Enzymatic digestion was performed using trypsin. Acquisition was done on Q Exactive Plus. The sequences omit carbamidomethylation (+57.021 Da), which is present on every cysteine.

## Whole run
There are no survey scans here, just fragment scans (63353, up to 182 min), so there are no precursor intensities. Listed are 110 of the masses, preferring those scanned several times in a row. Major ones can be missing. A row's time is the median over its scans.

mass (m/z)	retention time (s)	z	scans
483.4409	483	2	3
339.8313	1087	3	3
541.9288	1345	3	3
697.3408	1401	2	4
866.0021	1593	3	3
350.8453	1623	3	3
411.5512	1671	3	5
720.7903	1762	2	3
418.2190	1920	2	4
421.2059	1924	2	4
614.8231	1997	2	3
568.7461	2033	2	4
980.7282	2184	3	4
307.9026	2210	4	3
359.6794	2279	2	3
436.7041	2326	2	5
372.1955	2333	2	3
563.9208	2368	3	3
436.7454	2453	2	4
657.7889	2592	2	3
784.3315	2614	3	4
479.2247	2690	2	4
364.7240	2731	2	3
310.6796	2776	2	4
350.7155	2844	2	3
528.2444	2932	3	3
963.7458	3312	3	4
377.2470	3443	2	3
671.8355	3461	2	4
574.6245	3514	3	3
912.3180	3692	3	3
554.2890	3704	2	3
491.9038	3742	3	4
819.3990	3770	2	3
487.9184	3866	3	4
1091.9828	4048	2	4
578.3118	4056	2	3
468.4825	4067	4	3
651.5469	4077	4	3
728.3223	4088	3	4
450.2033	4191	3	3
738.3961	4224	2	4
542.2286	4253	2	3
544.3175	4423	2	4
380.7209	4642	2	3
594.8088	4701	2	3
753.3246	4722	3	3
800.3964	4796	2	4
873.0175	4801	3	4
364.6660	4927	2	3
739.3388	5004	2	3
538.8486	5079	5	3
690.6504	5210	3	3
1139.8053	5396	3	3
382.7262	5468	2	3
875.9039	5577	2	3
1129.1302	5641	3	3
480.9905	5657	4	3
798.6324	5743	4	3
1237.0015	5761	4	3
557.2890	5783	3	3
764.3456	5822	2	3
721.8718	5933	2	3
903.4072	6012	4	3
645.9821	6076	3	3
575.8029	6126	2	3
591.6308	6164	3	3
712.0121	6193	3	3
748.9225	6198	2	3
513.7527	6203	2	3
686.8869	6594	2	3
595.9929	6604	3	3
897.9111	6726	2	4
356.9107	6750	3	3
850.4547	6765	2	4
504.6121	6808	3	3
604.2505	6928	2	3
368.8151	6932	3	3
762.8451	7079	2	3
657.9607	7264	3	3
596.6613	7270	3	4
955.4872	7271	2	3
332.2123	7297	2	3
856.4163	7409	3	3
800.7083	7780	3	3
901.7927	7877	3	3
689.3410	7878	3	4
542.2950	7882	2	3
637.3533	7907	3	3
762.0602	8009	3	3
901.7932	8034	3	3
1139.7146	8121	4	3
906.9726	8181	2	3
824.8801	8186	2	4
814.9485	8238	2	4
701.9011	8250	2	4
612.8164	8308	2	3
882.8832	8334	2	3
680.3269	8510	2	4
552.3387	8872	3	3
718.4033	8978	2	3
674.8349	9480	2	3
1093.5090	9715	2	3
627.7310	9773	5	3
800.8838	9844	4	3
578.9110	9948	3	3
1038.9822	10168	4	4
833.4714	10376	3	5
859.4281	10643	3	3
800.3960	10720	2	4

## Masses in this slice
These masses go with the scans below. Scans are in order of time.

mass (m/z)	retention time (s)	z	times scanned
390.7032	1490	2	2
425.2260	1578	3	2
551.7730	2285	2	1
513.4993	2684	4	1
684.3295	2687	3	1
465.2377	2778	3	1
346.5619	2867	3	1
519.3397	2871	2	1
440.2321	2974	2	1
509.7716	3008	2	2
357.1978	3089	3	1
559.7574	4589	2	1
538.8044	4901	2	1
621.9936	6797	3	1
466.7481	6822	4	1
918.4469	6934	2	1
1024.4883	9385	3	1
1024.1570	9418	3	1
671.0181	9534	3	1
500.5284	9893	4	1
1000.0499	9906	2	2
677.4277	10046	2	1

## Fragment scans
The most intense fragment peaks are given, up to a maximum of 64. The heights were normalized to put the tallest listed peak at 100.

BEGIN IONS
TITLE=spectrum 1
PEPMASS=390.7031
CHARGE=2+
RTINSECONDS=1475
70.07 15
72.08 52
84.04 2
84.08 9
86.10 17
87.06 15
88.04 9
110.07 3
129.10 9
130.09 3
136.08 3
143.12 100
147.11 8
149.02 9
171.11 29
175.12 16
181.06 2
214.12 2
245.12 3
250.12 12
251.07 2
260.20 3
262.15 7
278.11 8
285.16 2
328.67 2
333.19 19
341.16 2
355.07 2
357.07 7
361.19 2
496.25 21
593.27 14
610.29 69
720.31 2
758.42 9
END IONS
Interpreted peaks:
- 175.12: y1+ +R
- 262.15: y2+ +S
- 333.19: y3+ +A
- 496.25: y4+ +Y
- 610.29: y5+ +N
- 171.11: b2+ +AV
- 285.16: b3+ +N
- 245.12: y2-NH3+
- 593.27: y5-NH3+
- 143.12: a2+
- 214.12: internal VN
- 250.12: internal NY-CO
- 278.11: internal NY
- 72.08: immonium V
- 87.06: immonium N
- 136.08: immonium Y
Match: AVNYASR
Confidence in the match: 99%
Other possibilities: none found

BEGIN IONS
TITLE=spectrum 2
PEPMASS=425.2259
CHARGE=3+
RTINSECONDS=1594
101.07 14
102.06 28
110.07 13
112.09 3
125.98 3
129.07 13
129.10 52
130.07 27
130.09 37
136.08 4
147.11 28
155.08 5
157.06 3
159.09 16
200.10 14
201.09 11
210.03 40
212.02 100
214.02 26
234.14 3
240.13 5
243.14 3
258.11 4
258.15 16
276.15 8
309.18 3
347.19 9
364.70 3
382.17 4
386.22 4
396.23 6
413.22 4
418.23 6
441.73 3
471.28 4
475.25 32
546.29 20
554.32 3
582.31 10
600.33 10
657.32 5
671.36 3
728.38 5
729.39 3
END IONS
Interpreted peaks:
- 147.11: y1+ +K
- 276.15: y2+ +E
- 347.19: y3+ +A
- 418.23: y4+ +A
- 475.25: y5+ +G
- 546.29: y6+ +A
- 471.28: b3+ +RKW
- 600.33: b4+ +E
- 728.38: b5+ +Q
- 364.70: b5++
- 129.10: y1-H2O+
- 130.09: y1-NH3+
- 258.15: y2-H2O+
- 657.32: y7-NH3+
- 582.31: b4-H2O+
- 200.10: internal AGA
- 101.07: immonium Q
- 102.06: immonium E
- 112.09: immonium R-NH3
- 159.09: immonium W
Match: RKWEQAGAAEK
Confidence in the match: 99%
Other possibilities: none found

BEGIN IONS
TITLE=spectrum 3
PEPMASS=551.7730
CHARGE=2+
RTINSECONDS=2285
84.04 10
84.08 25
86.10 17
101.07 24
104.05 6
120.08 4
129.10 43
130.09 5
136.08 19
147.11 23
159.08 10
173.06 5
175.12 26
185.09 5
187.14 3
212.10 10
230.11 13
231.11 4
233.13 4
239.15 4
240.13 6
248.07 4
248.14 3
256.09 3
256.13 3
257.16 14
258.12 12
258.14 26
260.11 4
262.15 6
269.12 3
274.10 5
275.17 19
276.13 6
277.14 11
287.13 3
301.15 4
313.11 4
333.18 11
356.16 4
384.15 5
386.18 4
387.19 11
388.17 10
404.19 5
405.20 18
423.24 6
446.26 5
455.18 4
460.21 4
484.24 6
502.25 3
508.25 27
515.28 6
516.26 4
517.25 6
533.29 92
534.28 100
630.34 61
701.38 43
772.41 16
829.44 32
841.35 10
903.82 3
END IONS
Interpreted peaks:
- 147.11: y1+ +K
- 333.18: y3+ +GE
- 446.26: y4+ +L
- 533.29: y5+ +S
- 630.34: y6+ +P
- 701.38: y7+ +A
- 772.41: y8+ +A
- 829.44: y9+ +G
- 173.06: b2+ +GD
- 274.10: b3+ +T
- 129.10: y1-H2O+
- 130.09: y1-NH3+
- 258.14: y2-H2O+
- 515.28: y5-H2O+
- 516.26: y5-NH3+
- 256.09: b3-H2O+
- 313.11: b4-H2O+
- 384.15: b5-H2O+
- 455.18: b6-H2O+
- 159.08: internal TG
- 185.09: internal PS
- 212.10: internal TGA-H2O
- 230.11: internal TGA
- 240.13: internal AAP
- 256.13: internal APS
- 301.15: internal TGAA
- 387.19: internal SLGE
- 484.24: internal PSLGE
- 84.04: immonium E-H2O
- 84.08: immonium K-NH3
- 86.10: immonium L/I
Match: GDTGAAPSLGEK
Confidence in the match: 99%
Other possibilities: none found

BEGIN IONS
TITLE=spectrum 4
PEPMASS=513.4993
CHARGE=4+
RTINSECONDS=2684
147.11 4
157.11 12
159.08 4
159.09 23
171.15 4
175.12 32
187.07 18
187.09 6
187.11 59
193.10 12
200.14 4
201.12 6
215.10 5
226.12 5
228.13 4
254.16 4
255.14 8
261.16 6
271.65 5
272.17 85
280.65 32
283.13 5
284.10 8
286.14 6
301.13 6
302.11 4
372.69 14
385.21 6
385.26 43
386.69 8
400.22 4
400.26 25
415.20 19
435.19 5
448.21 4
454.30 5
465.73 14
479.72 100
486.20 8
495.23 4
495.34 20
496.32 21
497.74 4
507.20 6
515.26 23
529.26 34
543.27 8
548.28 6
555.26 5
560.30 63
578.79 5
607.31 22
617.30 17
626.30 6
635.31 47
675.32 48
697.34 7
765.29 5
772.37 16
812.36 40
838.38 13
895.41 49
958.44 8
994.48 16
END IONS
Interpreted peaks:
- 175.12: y1+ +R
- 272.17: y2+ +P
- 400.26: y3+ +K
- 560.30: y4+ +C
- 280.65: y4++
- 675.32: y5+ +D
- 838.38: y6+ +Y
- 895.41: y7+ +G
- 448.21: y7++
- 994.48: y8+ +V
- 497.74: y8++
- 385.21: b3+ +RVE
- 548.28: b4+ +Y
- 635.31: b5+ +S
- 772.37: b6+ +H
- 386.69: b6++
- 415.20: b7++ +G
- 958.44: b8+ +E
- 479.72: b8++
- 529.26: b9++ +V
- 578.79: b10++ +V
- 626.30: b16+++
- 157.11: y1-H2O+
- 254.16: y2-H2O+
- 255.14: y2-NH3+
- 543.27: y4-NH3+
- 617.30: b5-H2O+
- 812.36: b7-NH3+
- 187.07: internal GE
- 286.14: internal GEV
- 435.19: internal VGYD
Match: RVEYSHGEVVGYDCKPR
Confidence in the match: 99%
Other possibilities: none found

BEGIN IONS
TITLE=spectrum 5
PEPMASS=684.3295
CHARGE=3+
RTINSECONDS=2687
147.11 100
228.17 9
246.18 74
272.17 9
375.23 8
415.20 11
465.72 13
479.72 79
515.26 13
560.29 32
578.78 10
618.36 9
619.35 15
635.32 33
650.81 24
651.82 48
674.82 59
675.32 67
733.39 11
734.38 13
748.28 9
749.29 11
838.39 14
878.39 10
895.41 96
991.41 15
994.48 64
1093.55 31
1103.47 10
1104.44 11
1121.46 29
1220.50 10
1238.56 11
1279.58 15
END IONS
Same neutral mass as scan 4, in a different charge state and at about the same time. Recurring here: scan 4's b8++, b10++, y2+, y4+, y5+, y6+, y7+ and y8+.
Interpreted peaks:
- 272.17: y2+ +PR
- 560.29: y4+ +CK
- 675.32: y5+ +D
- 838.39: y6+ +Y
- 895.41: y7+ +G
- 994.48: y8+ +V
- 1093.55: y9+ +V
- 1279.58: y11+ +GE
- 635.32: b5+
- 415.20: b7++ +HG
- 479.72: b8++ +E
- 578.78: b10++ +VV
- 878.39: y7-NH3+
Match: RVEYSHGEVVGYDCKPR
Confidence in the match: 99%
Other possibilities: none found

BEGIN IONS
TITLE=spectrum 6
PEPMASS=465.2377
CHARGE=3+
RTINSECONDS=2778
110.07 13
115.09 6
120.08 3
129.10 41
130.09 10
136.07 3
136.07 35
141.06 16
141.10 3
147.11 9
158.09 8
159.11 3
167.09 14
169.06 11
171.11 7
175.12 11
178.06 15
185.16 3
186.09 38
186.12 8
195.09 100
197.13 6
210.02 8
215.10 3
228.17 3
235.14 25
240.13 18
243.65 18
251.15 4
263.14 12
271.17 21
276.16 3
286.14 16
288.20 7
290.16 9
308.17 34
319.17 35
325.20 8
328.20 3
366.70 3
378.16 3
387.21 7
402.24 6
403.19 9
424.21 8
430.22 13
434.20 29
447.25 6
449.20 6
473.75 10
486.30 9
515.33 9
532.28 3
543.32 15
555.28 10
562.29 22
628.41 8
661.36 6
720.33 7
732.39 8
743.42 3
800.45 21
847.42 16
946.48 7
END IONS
Interpreted peaks:
- 175.12: y1+ +R
- 319.17: y3+ +SG
- 434.20: y4+ +D
- 562.29: y5+ +K
- 661.36: y6+ +V
- 732.39: y7+ +A
- 366.70: y7++
- 847.42: y8+ +D
- 424.21: y8++
- 946.48: y9+ +V
- 473.75: y9++
- 555.28: y10++ +Y
- 186.09: b2+ +AN
- 169.06: b2-NH3+
- 158.09: a2+
- 286.14: internal VDA
- 378.16: internal YVD
- 449.20: internal YVDA
- 136.07: immonium Y
Match: ANVYVDAVKDSGR
Confidence in the match: 90%
Other possibilities: none found

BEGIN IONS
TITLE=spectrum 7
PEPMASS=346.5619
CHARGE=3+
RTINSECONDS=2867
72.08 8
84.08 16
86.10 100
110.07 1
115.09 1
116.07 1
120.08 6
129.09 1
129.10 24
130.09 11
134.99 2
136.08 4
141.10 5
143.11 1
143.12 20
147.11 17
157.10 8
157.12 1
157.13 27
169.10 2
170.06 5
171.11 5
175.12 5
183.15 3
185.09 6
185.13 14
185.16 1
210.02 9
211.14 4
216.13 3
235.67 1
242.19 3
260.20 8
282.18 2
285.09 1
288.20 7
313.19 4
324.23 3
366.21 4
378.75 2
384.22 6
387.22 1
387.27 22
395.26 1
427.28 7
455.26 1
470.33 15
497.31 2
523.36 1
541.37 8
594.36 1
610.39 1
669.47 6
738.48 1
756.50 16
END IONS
Interpreted peaks:
- 147.11: y1+ +K
- 260.20: y2+ +L
- 470.33: y4+ +PI
- 235.67: y4++
- 541.37: y5+ +A
- 669.47: y6+ +K
- 756.50: y7+ +S
- 378.75: y7++
- 427.28: y8++ +P
- 185.13: b2+ +IA
- 282.18: b3+ +P
- 497.31: b5+ +SK
- 129.10: y1-H2O+
- 130.09: y1-NH3+
- 242.19: y2-H2O+
- 738.48: y7-H2O+
- 157.13: a2+
- 141.10: internal AP-CO
- 157.10: internal PS-CO
- 169.10: internal AP
- 183.15: internal PI-CO
- 185.09: internal PS
- 211.14: internal PI
- 216.13: internal SK
- 313.19: internal PSK
- 324.23: internal PIL
- 384.22: internal APSK
- 395.26: internal APIL
- 594.36: internal PSKAPI
- 84.08: immonium K-NH3
- 86.10: immonium L/I
Match: IAPSKAPILK
Confidence in the match: 99%
Other possibilities: none found

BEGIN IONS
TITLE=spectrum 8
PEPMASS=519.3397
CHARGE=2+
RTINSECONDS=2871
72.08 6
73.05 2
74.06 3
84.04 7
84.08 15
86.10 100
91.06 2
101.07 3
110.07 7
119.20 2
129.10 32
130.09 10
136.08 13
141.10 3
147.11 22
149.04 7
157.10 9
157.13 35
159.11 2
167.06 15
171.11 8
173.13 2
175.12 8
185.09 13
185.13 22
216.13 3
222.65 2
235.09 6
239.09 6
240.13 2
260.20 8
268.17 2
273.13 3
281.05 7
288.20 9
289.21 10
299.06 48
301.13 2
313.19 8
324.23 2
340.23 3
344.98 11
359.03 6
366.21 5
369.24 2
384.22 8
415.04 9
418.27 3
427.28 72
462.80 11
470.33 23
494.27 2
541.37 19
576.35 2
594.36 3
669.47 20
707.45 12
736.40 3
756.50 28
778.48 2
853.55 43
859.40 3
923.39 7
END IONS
Same neutral mass as scan 7, in a different charge state and at about the same time. Shared peaks include that scan's b2+, y1+, y2+, y4+, y5+, y6+, y7+ and y8++.
Interpreted peaks:
- 147.11: y1+ +K
- 260.20: y2+ +L
- 470.33: y4+ +PI
- 541.37: y5+ +A
- 669.47: y6+ +K
- 756.50: y7+ +S
- 853.55: y8+ +P
- 427.28: y8++
- 462.80: y9++ +A
- 185.13: b2+ +IA
- 778.48: b8+
- 129.10: y1-H2O+
- 130.09: y1-NH3+
- 418.27: y8-H2O++
- 157.13: a2+
- 157.10: internal PS-CO
- 185.09: internal PS
- 216.13: internal SK
- 313.19: internal PSK
- 324.23: internal PIL
- 384.22: internal APSK
- 594.36: internal PSKAPI
- 84.08: immonium K-NH3
- 86.10: immonium L/I
Match: IAPSKAPILK
Confidence in the match: 99%
Other possibilities: none found

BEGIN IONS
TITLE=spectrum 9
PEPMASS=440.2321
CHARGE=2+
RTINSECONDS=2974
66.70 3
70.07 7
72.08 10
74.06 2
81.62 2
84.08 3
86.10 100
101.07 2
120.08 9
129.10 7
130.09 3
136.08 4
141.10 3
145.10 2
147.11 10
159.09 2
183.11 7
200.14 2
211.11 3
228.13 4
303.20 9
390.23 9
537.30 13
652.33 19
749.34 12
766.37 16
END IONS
Interpreted peaks:
- 147.11: y1+ +K
- 303.20: y3+ +GV
- 390.23: y4+ +S
- 537.30: y5+ +F
- 652.33: y6+ +D
- 766.37: y7+ +N
- 228.13: b2+ +LN
- 129.10: y1-H2O+
- 130.09: y1-NH3+
- 749.34: y7-NH3+
- 211.11: b2-NH3+
- 200.14: a2+
- 72.08: immonium V
- 84.08: immonium K-NH3
- 86.10: immonium L/I
- 120.08: immonium F
Match: LNDFSGVK
Confidence in the match: 99%
Other possibilities: none found

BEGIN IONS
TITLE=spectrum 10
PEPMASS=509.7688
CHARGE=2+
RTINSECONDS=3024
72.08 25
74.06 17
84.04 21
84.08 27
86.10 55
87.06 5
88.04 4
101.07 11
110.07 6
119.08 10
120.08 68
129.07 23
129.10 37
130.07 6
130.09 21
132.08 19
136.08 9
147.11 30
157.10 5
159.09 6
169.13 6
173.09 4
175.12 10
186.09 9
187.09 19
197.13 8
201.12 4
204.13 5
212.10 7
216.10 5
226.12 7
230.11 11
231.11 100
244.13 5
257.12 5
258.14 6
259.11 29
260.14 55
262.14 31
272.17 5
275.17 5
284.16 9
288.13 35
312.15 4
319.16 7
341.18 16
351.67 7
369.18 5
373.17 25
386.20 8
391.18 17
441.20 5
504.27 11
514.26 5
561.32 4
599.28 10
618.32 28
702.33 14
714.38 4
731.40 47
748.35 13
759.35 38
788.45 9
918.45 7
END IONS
Interpreted peaks:
- 147.11: y1+ +K
- 275.17: y2+ +Q
- 618.32: y5+ +SQQ
- 731.40: y6+ +L
- 288.13: b2+ +TW
- 129.10: y1-H2O+
- 130.09: y1-NH3+
- 258.14: y2-NH3+
- 386.20: y3-NH3+
- 514.26: y4-NH3+
- 714.38: y6-NH3+
- 599.28: b5-NH3+
- 74.06: a1+
- 260.14: a2+
- 84.04: immonium Q-NH3
- 84.08: immonium K-NH3
- 86.10: immonium L/I
- 101.07: immonium Q
- 159.09: immonium W
Match: TWLSQQQK
Confidence in the match: 98%
Other possibilities: none found

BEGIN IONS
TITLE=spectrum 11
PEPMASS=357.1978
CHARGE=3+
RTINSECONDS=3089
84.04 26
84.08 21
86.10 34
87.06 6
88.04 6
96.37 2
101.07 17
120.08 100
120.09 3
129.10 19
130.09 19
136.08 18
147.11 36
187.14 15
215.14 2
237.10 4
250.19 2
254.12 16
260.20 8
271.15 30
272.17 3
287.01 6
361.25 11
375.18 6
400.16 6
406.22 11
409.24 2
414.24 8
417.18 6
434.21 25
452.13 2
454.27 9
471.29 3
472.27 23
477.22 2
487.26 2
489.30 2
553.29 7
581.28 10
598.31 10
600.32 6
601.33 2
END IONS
Interpreted peaks:
- 147.11: y1+ +K
- 260.20: y2+ +I
- 361.25: y3+ +T
- 489.30: y4+ +Q
- 271.15: b2+ +NR
- 434.21: b3+ +Y
- 581.28: b4+ +F
- 129.10: y1-H2O+
- 130.09: y1-NH3+
- 471.29: y4-H2O+
- 472.27: y4-NH3+
- 254.12: b2-NH3+
- 417.18: b3-NH3+
- 87.06: a1+
- 406.22: a3+
- 553.29: a4+
- 187.14: internal TI-CO
- 215.14: internal TI
- 84.04: immonium Q-NH3
- 84.08: immonium K-NH3
- 86.10: immonium L/I
- 101.07: immonium Q
- 120.08: immonium F
- 136.08: immonium Y
Match: NRYFQTIK
Confidence in the match: 99%
Other possibilities: none found

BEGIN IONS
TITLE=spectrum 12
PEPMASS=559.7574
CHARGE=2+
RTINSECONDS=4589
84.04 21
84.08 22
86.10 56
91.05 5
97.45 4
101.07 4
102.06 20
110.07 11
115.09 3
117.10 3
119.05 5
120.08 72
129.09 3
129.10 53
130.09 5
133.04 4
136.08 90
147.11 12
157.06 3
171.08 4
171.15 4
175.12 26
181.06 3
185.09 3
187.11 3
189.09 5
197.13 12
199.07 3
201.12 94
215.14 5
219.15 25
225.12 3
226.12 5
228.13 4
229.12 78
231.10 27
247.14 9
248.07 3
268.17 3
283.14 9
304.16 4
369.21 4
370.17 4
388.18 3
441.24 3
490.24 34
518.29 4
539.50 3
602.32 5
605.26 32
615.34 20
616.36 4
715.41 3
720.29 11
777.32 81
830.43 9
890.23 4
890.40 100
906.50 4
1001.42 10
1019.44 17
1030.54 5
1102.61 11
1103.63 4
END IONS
Interpreted peaks:
- 175.12: y1+ +R
- 304.16: y2+ +E
- 490.24: y3+ +W
- 605.26: y4+ +D
- 720.29: y5+ +D
- 777.32: y6+ +G
- 890.40: y7+ +L
- 1019.44: y8+ +E
- 229.12: b2+ +VE
- 1001.42: y8-H2O+
- 201.12: a2+
- 84.04: immonium E-H2O
- 86.10: immonium L/I
- 102.06: immonium E
Match: VELGDDWER
Confidence in the match: 99%
Other possibilities: none found

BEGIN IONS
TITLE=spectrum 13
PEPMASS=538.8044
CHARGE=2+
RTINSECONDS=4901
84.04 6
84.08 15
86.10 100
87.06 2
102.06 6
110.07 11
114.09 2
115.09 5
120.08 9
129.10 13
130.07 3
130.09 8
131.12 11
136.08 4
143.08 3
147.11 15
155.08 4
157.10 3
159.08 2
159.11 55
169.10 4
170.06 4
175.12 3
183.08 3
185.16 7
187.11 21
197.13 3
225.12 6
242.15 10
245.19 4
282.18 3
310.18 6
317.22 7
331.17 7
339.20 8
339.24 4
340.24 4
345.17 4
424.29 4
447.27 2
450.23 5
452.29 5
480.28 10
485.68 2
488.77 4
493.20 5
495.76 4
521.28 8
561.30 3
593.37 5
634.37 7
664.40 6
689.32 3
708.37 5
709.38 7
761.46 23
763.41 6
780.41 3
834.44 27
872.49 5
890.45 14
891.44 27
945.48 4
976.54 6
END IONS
Interpreted peaks:
- 147.11: y1+ +K
- 310.18: y2+ +Y
- 480.28: y4+ +GI
- 593.37: y5+ +L
- 664.40: y6+ +A
- 761.46: y7+ +P
- 187.11: b2+ +SV
- 129.10: y1-H2O+
- 130.09: y1-NH3+
- 872.49: y8-H2O+
- 169.10: b2-H2O+
- 159.11: a2+
- 242.15: internal ALG
- 282.18: internal PAL
- 339.20: internal PALG
- 452.29: internal PALGI
- 84.04: immonium E-H2O
- 84.08: immonium K-NH3
- 86.10: immonium L/I
- 102.06: immonium E
- 136.08: immonium Y
Match: SVEPALGIYK
Confidence in the match: 99%
Other possibilities: none found

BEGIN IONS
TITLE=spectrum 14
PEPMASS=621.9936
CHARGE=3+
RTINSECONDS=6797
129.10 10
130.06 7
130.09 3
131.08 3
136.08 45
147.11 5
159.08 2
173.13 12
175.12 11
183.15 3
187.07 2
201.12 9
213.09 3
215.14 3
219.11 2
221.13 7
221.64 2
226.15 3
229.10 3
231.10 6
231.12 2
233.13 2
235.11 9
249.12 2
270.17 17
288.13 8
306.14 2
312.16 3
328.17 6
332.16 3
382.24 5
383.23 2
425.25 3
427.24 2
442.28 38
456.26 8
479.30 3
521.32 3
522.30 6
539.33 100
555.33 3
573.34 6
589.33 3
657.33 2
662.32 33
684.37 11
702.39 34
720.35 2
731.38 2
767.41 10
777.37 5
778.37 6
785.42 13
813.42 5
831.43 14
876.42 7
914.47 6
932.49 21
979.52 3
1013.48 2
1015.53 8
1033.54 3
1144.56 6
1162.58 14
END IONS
Interpreted peaks:
- 175.12: y1+ +R
- 442.28: y4+ +PLG
- 221.64: y4++
- 539.33: y5+ +P
- 270.17: y5++
- 702.39: y6+ +Y
- 831.43: y7+ +E
- 226.15: b2+ +KP
- 456.26: b4+ +MV
- 555.33: b5+ +V
- 684.37: b6+ +E
- 785.42: b7+ +T
- 932.49: b8+ +F
- 1033.54: b9+ +T
- 1162.58: b10+ +E
- 425.25: y4-NH3+
- 522.30: y5-NH3+
- 813.42: y7-H2O+
- 767.41: b7-H2O+
- 914.47: b8-H2O+
- 1015.53: b9-H2O+
- 1144.56: b10-H2O+
- 213.09: internal ET-H2O
- 221.13: internal TF-CO
- 229.10: internal PM
- 231.10: internal ET
- 231.12: internal MV
- 249.12: internal TF
- 328.17: internal PMV
- 427.24: internal PMVV
- 136.08: immonium Y
Match: KPMVVETFTEYPPLGR
Confidence in the match: 99%
Other possibilities: none found

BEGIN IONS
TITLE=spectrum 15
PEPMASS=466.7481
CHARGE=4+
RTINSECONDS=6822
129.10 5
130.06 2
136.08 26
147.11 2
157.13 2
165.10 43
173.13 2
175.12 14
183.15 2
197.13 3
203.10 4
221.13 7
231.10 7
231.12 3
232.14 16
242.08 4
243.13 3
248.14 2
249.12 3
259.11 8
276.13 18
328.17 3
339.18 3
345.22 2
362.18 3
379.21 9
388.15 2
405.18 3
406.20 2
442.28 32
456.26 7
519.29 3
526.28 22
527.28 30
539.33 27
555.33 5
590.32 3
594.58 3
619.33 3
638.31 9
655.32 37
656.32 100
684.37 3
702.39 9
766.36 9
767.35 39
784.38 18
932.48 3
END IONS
The same neutral mass as scan 14, at another charge and at about the same time. Recurring here: that scan's b4+, b5+, b6+, b8+, y1+, y4+, y5+ and y6+.
Interpreted peaks:
- 175.12: y1+ +R
- 232.14: y2+ +G
- 345.22: y3+ +L
- 442.28: y4+ +P
- 539.33: y5+ +P
- 702.39: y6+ +Y
- 655.32: y11++
- 456.26: b4+
- 555.33: b5+ +V
- 684.37: b6+ +E
- 932.48: b8+ +TF
- 339.18: b3-H2O+
- 328.17: internal PMV
- 136.08: immonium Y
Match: KPMVVETFTEYPPLGR
Confidence in the match: 99%
Other possibilities: none found

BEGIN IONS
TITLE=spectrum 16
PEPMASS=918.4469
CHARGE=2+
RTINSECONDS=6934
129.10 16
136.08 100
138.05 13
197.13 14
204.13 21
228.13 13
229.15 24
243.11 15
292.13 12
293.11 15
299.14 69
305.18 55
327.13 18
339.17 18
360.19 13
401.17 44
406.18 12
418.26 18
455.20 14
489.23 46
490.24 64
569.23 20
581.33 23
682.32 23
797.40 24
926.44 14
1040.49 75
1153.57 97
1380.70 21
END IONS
Interpreted peaks:
- 204.13: y2+ +GK
- 305.18: y3+ +T
- 418.26: y4+ +L
- 581.33: y5+ +Y
- 797.40: y7+ +SE
- 926.44: y8+ +E
- 1040.49: y9+ +N
- 1153.57: y10+ +I
- 1380.70: y12+ +NI
- 327.13: b2+ +YY
- 455.20: b3+ +Q
- 569.23: b4+ +N
- 682.32: b5+ +I
- 129.10: y1-H2O+
- 299.14: a2+
- 228.13: internal NI
- 243.11: internal QN
- 292.13: internal YQ
- 293.11: internal EY
- 136.08: immonium Y
Match: YYQNIINESEYLTGK at M+1
Confidence in the match: 99%
Other possibilities: none found

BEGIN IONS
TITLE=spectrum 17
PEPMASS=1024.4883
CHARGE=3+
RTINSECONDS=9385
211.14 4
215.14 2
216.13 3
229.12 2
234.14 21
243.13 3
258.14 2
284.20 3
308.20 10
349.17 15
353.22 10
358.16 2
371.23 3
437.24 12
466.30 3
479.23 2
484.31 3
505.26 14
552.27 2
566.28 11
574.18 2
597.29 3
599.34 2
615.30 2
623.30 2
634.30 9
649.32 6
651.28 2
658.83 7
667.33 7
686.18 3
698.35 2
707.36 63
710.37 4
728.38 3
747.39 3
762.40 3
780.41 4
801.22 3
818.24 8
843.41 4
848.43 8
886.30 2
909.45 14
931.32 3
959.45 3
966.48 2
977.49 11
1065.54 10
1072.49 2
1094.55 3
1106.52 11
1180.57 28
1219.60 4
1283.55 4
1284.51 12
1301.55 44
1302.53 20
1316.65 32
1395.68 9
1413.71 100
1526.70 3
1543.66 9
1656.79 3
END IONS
Interpreted peaks:
- 234.14: y2+ +SK
- 349.17: y3+ +D
- 505.26: y5+ +GV
- 634.30: y6+ +E
- 747.39: y7+ +I
- 848.43: y8+ +T
- 977.49: y9+ +E
- 1106.52: y10+ +E
- 1219.60: y11+ +L
- 1316.65: y12+ +P
- 658.83: y12++
- 1413.71: y13+ +P
- 707.36: y13++
- 284.20: b3+ +LGL
- 371.23: b4+ +S
- 484.31: b5+ +I
- 599.34: b6+ +D
- 728.38: b7+ +E
- 843.41: b8+ +D
- 1072.49: b10+ +DN
- 1301.55: b12+ +ND
- 1543.66: b14+ +IE
- 216.13: y2-H2O+
- 1395.68: y13-H2O+
- 698.35: y13-H2O++
- 353.22: b4-H2O+
- 466.30: b5-H2O+
- 710.37: b7-H2O+
- 1283.55: b12-H2O+
- 1284.51: b12-NH3+
- 211.14: internal LP
- 215.14: internal TI
- 229.12: internal ID
- 243.13: internal IE
- 258.14: internal GLS
- 308.20: internal LPP
- 358.16: internal IDE
- 437.24: internal ELPP
- 566.28: internal PPLEE
- 667.33: internal PPLEET
Match: LGLSIDEDDNNDIELPPLEETIEGVDSK at M+2
Confidence in the match: 45%
Other possibilities: LGLSIDEDDNN(+0.98)DIELPPLEETIEGVDSK at M+1 (prob. 35%); LGLSIDEDDN(+0.98)NDIELPPLEETIEGVDSK at M+1 (prob. 10%)
The 1 Da shift has two readings: isotope or deamidation.

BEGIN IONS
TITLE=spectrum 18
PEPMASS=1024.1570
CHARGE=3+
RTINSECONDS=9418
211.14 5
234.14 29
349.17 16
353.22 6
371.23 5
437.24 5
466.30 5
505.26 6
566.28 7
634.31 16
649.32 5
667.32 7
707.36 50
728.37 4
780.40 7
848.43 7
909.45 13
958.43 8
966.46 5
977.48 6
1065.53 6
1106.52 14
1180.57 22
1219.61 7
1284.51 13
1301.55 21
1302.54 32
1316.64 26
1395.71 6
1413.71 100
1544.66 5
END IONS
Interpreted peaks:
- 234.14: y2+ +SK
- 349.17: y3+ +D
- 505.26: y5+ +GV
- 634.31: y6+ +E
- 848.43: y8+ +TI
- 977.48: y9+ +E
- 1106.52: y10+ +E
- 1219.61: y11+ +L
- 1316.64: y12+ +P
- 1413.71: y13+ +P
- 707.36: y13++
- 371.23: b4+
- 728.37: b7+ +IDE
- 958.43: b9+ +DD
- 1301.55: b12+ +NND
- 1395.71: y13-H2O+
- 353.22: b4-H2O+
- 466.30: b5-H2O+
- 1284.51: b12-NH3+
- 211.14: internal LP
- 437.24: internal ELPP
- 566.28: internal PPLEE
- 667.32: internal PPLEET
- 1302.54: b12+ M+1
Match: LGLSIDEDDNNDIELPPLEETIEGVDSK at M+1
Confidence in the match: 55%
Other possibilities: LGLSIDEDDNN(+0.98)DIELPPLEETIEGVDSK (prob. 20%); LGLSIDEDDN(+0.98)NDIELPPLEETIEGVDSK (prob. 20%)
The 1 Da shift has two readings: isotope or deamidation.

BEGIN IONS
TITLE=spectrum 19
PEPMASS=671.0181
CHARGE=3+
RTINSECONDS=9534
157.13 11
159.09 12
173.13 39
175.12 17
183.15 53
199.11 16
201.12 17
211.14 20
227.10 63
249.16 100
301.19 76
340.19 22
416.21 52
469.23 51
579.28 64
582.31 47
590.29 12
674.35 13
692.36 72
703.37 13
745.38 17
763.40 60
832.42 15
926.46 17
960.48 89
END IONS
Interpreted peaks:
- 301.19: y3+ +GPK
- 416.21: y4+ +N(+0.98)
- 579.28: y5+ +Y
- 692.36: y6+ +L
- 763.40: y7+ +A
- 926.46: y8+ +Y
- 745.38: b6+
- 249.16: a2+
- 183.15: internal IP-CO
- 199.11: internal PE-CO
- 211.14: internal IP
- 227.10: internal PE
- 340.19: internal IPE
- 469.23: internal PELE
- 582.31: internal PELEI
Match: YIPELEIINYALYN(+0.98)GPK
Confidence in the match: 90%
Other possibilities: none found

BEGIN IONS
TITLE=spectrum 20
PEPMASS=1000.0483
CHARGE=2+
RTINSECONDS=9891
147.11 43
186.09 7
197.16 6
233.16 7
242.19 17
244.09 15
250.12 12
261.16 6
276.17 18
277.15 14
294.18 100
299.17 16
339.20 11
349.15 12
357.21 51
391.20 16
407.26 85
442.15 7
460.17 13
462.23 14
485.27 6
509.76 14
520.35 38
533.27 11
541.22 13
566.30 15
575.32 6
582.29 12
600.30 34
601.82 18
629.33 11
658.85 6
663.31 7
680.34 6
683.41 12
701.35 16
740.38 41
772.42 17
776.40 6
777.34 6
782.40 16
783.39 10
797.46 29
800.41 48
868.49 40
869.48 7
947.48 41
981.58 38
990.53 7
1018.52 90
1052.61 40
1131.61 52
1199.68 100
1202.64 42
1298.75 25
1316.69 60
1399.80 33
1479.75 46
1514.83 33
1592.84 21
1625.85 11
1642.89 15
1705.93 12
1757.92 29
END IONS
Interpreted peaks:
- 147.11: y1+ +K
- 294.18: y2+ +F
- 407.26: y3+ +L
- 520.35: y4+ +I
- 683.41: y5+ +Y
- 797.46: y6+ +N
- 868.49: y7+ +A
- 981.58: y8+ +L
- 1052.61: y9+ +A
- 1199.68: y10+ +F
- 1298.75: y11+ +V
- 1399.80: y12+ +T
- 1514.83: y13+ +D
- 1642.89: y14+ +Q
- 1757.92: y15+ +D
- 242.19: b2+ +KL
- 357.21: b3+ +D
- 485.27: b4+ +Q
- 600.30: b5+ +D
- 701.35: b6+ +T
- 800.41: b7+ +V
- 947.48: b8+ +F
- 1018.52: b9+ +A
- 509.76: b9++
- 1131.61: b10+ +L
- 566.30: b10++
- 1202.64: b11+ +A
- 601.82: b11++
- 1316.69: b12+ +N
- 658.85: b12++
- 1479.75: b13+ +Y
- 740.38: b13++
- 1592.84: b14+ +I
- 1705.93: b15+ +L
- 276.17: y2-H2O+
- 277.15: y2-NH3+
- 1625.85: y14-NH3+
- 339.20: b3-H2O+
- 582.29: b5-H2O+
- 782.40: b7-H2O+
- 783.39: b7-NH3+
- 772.42: a7+
- 990.53: a9+
- 186.09: internal AN
- 233.16: internal LF-CO
- 244.09: internal DQ
- 261.16: internal LF
- 299.17: internal LAN
- 349.15: internal ANY
- 391.20: internal NYI
- 460.17: internal DQDT
- 462.23: internal LANY
Match: KLDQDTVFALANYILFK
Confidence in the match: 99%
Other possibilities: none found

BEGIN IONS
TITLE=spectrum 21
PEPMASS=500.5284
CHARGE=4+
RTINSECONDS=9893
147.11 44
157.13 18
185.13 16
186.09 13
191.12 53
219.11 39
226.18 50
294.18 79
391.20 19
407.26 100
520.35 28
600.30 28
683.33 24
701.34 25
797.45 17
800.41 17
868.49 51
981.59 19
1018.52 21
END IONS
Same neutral mass as scan 20, at another charge and at about the same time. Shared peaks include scan 20's b7+, b9+, y1+, y2+, y3+, y4+, y6+ and y7+.
Interpreted peaks:
- 147.11: y1+ +K
- 294.18: y2+ +F
- 407.26: y3+ +L
- 520.35: y4+ +I
- 797.45: y6+ +NY
- 868.49: y7+ +A
- 600.30: b5+
- 701.34: b6+ +T
- 800.41: b7+ +V
- 1018.52: b9+ +FA
- 683.33: b6-H2O+
- 157.13: internal AL-CO
- 185.13: internal AL
- 186.09: internal AN
- 191.12: internal FA-CO
- 219.11: internal FA
- 391.20: internal NYI
Match: KLDQDTVFALANYILFK
Confidence in the match: 99%
Other possibilities: none found

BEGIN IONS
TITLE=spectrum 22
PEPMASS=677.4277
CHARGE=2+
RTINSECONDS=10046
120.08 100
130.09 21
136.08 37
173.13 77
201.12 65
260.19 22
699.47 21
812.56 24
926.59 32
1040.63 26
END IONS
Interpreted peaks:
- 260.19: y2+ +LK
- 699.47: y6+
- 812.56: y7+ +I
- 926.59: y8+ +N
- 1040.63: y9+ +N
- 201.12: b2+ +SI
- 130.09: y1-NH3+
- 173.13: a2+
Match: SIINNIVNIILK
Confidence in the match: 99%
Other possibilities: none found

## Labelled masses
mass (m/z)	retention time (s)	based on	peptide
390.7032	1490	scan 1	AVNYASR
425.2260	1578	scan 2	RKWEQAGAAEK
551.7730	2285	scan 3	GDTGAAPSLGEK
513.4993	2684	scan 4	RVEYSHGEVVGYDCKPR
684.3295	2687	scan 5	RVEYSHGEVVGYDCKPR
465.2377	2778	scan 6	ANVYVDAVKDSGR
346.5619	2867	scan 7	IAPSKAPILK
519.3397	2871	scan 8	IAPSKAPILK
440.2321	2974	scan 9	LNDFSGVK
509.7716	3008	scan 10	TWLSQQQK
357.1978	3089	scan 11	NRYFQTIK
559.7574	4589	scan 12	VELGDDWER
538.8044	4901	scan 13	SVEPALGIYK
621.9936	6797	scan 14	KPMVVETFTEYPPLGR
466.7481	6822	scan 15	KPMVVETFTEYPPLGR
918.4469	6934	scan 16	YYQNIINESEYLTGK at M+1
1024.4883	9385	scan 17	LGLSIDEDDNNDIELPPLEETIEGVDSK at M+2 (uncertain)
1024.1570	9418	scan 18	LGLSIDEDDNNDIELPPLEETIEGVDSK at M+1 (uncertain)
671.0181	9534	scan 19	YIPELEIINYALYN(+0.98)GPK
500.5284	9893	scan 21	KLDQDTVFALANYILFK
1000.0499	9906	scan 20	KLDQDTVFALANYILFK
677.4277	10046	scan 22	SIINNIVNIILK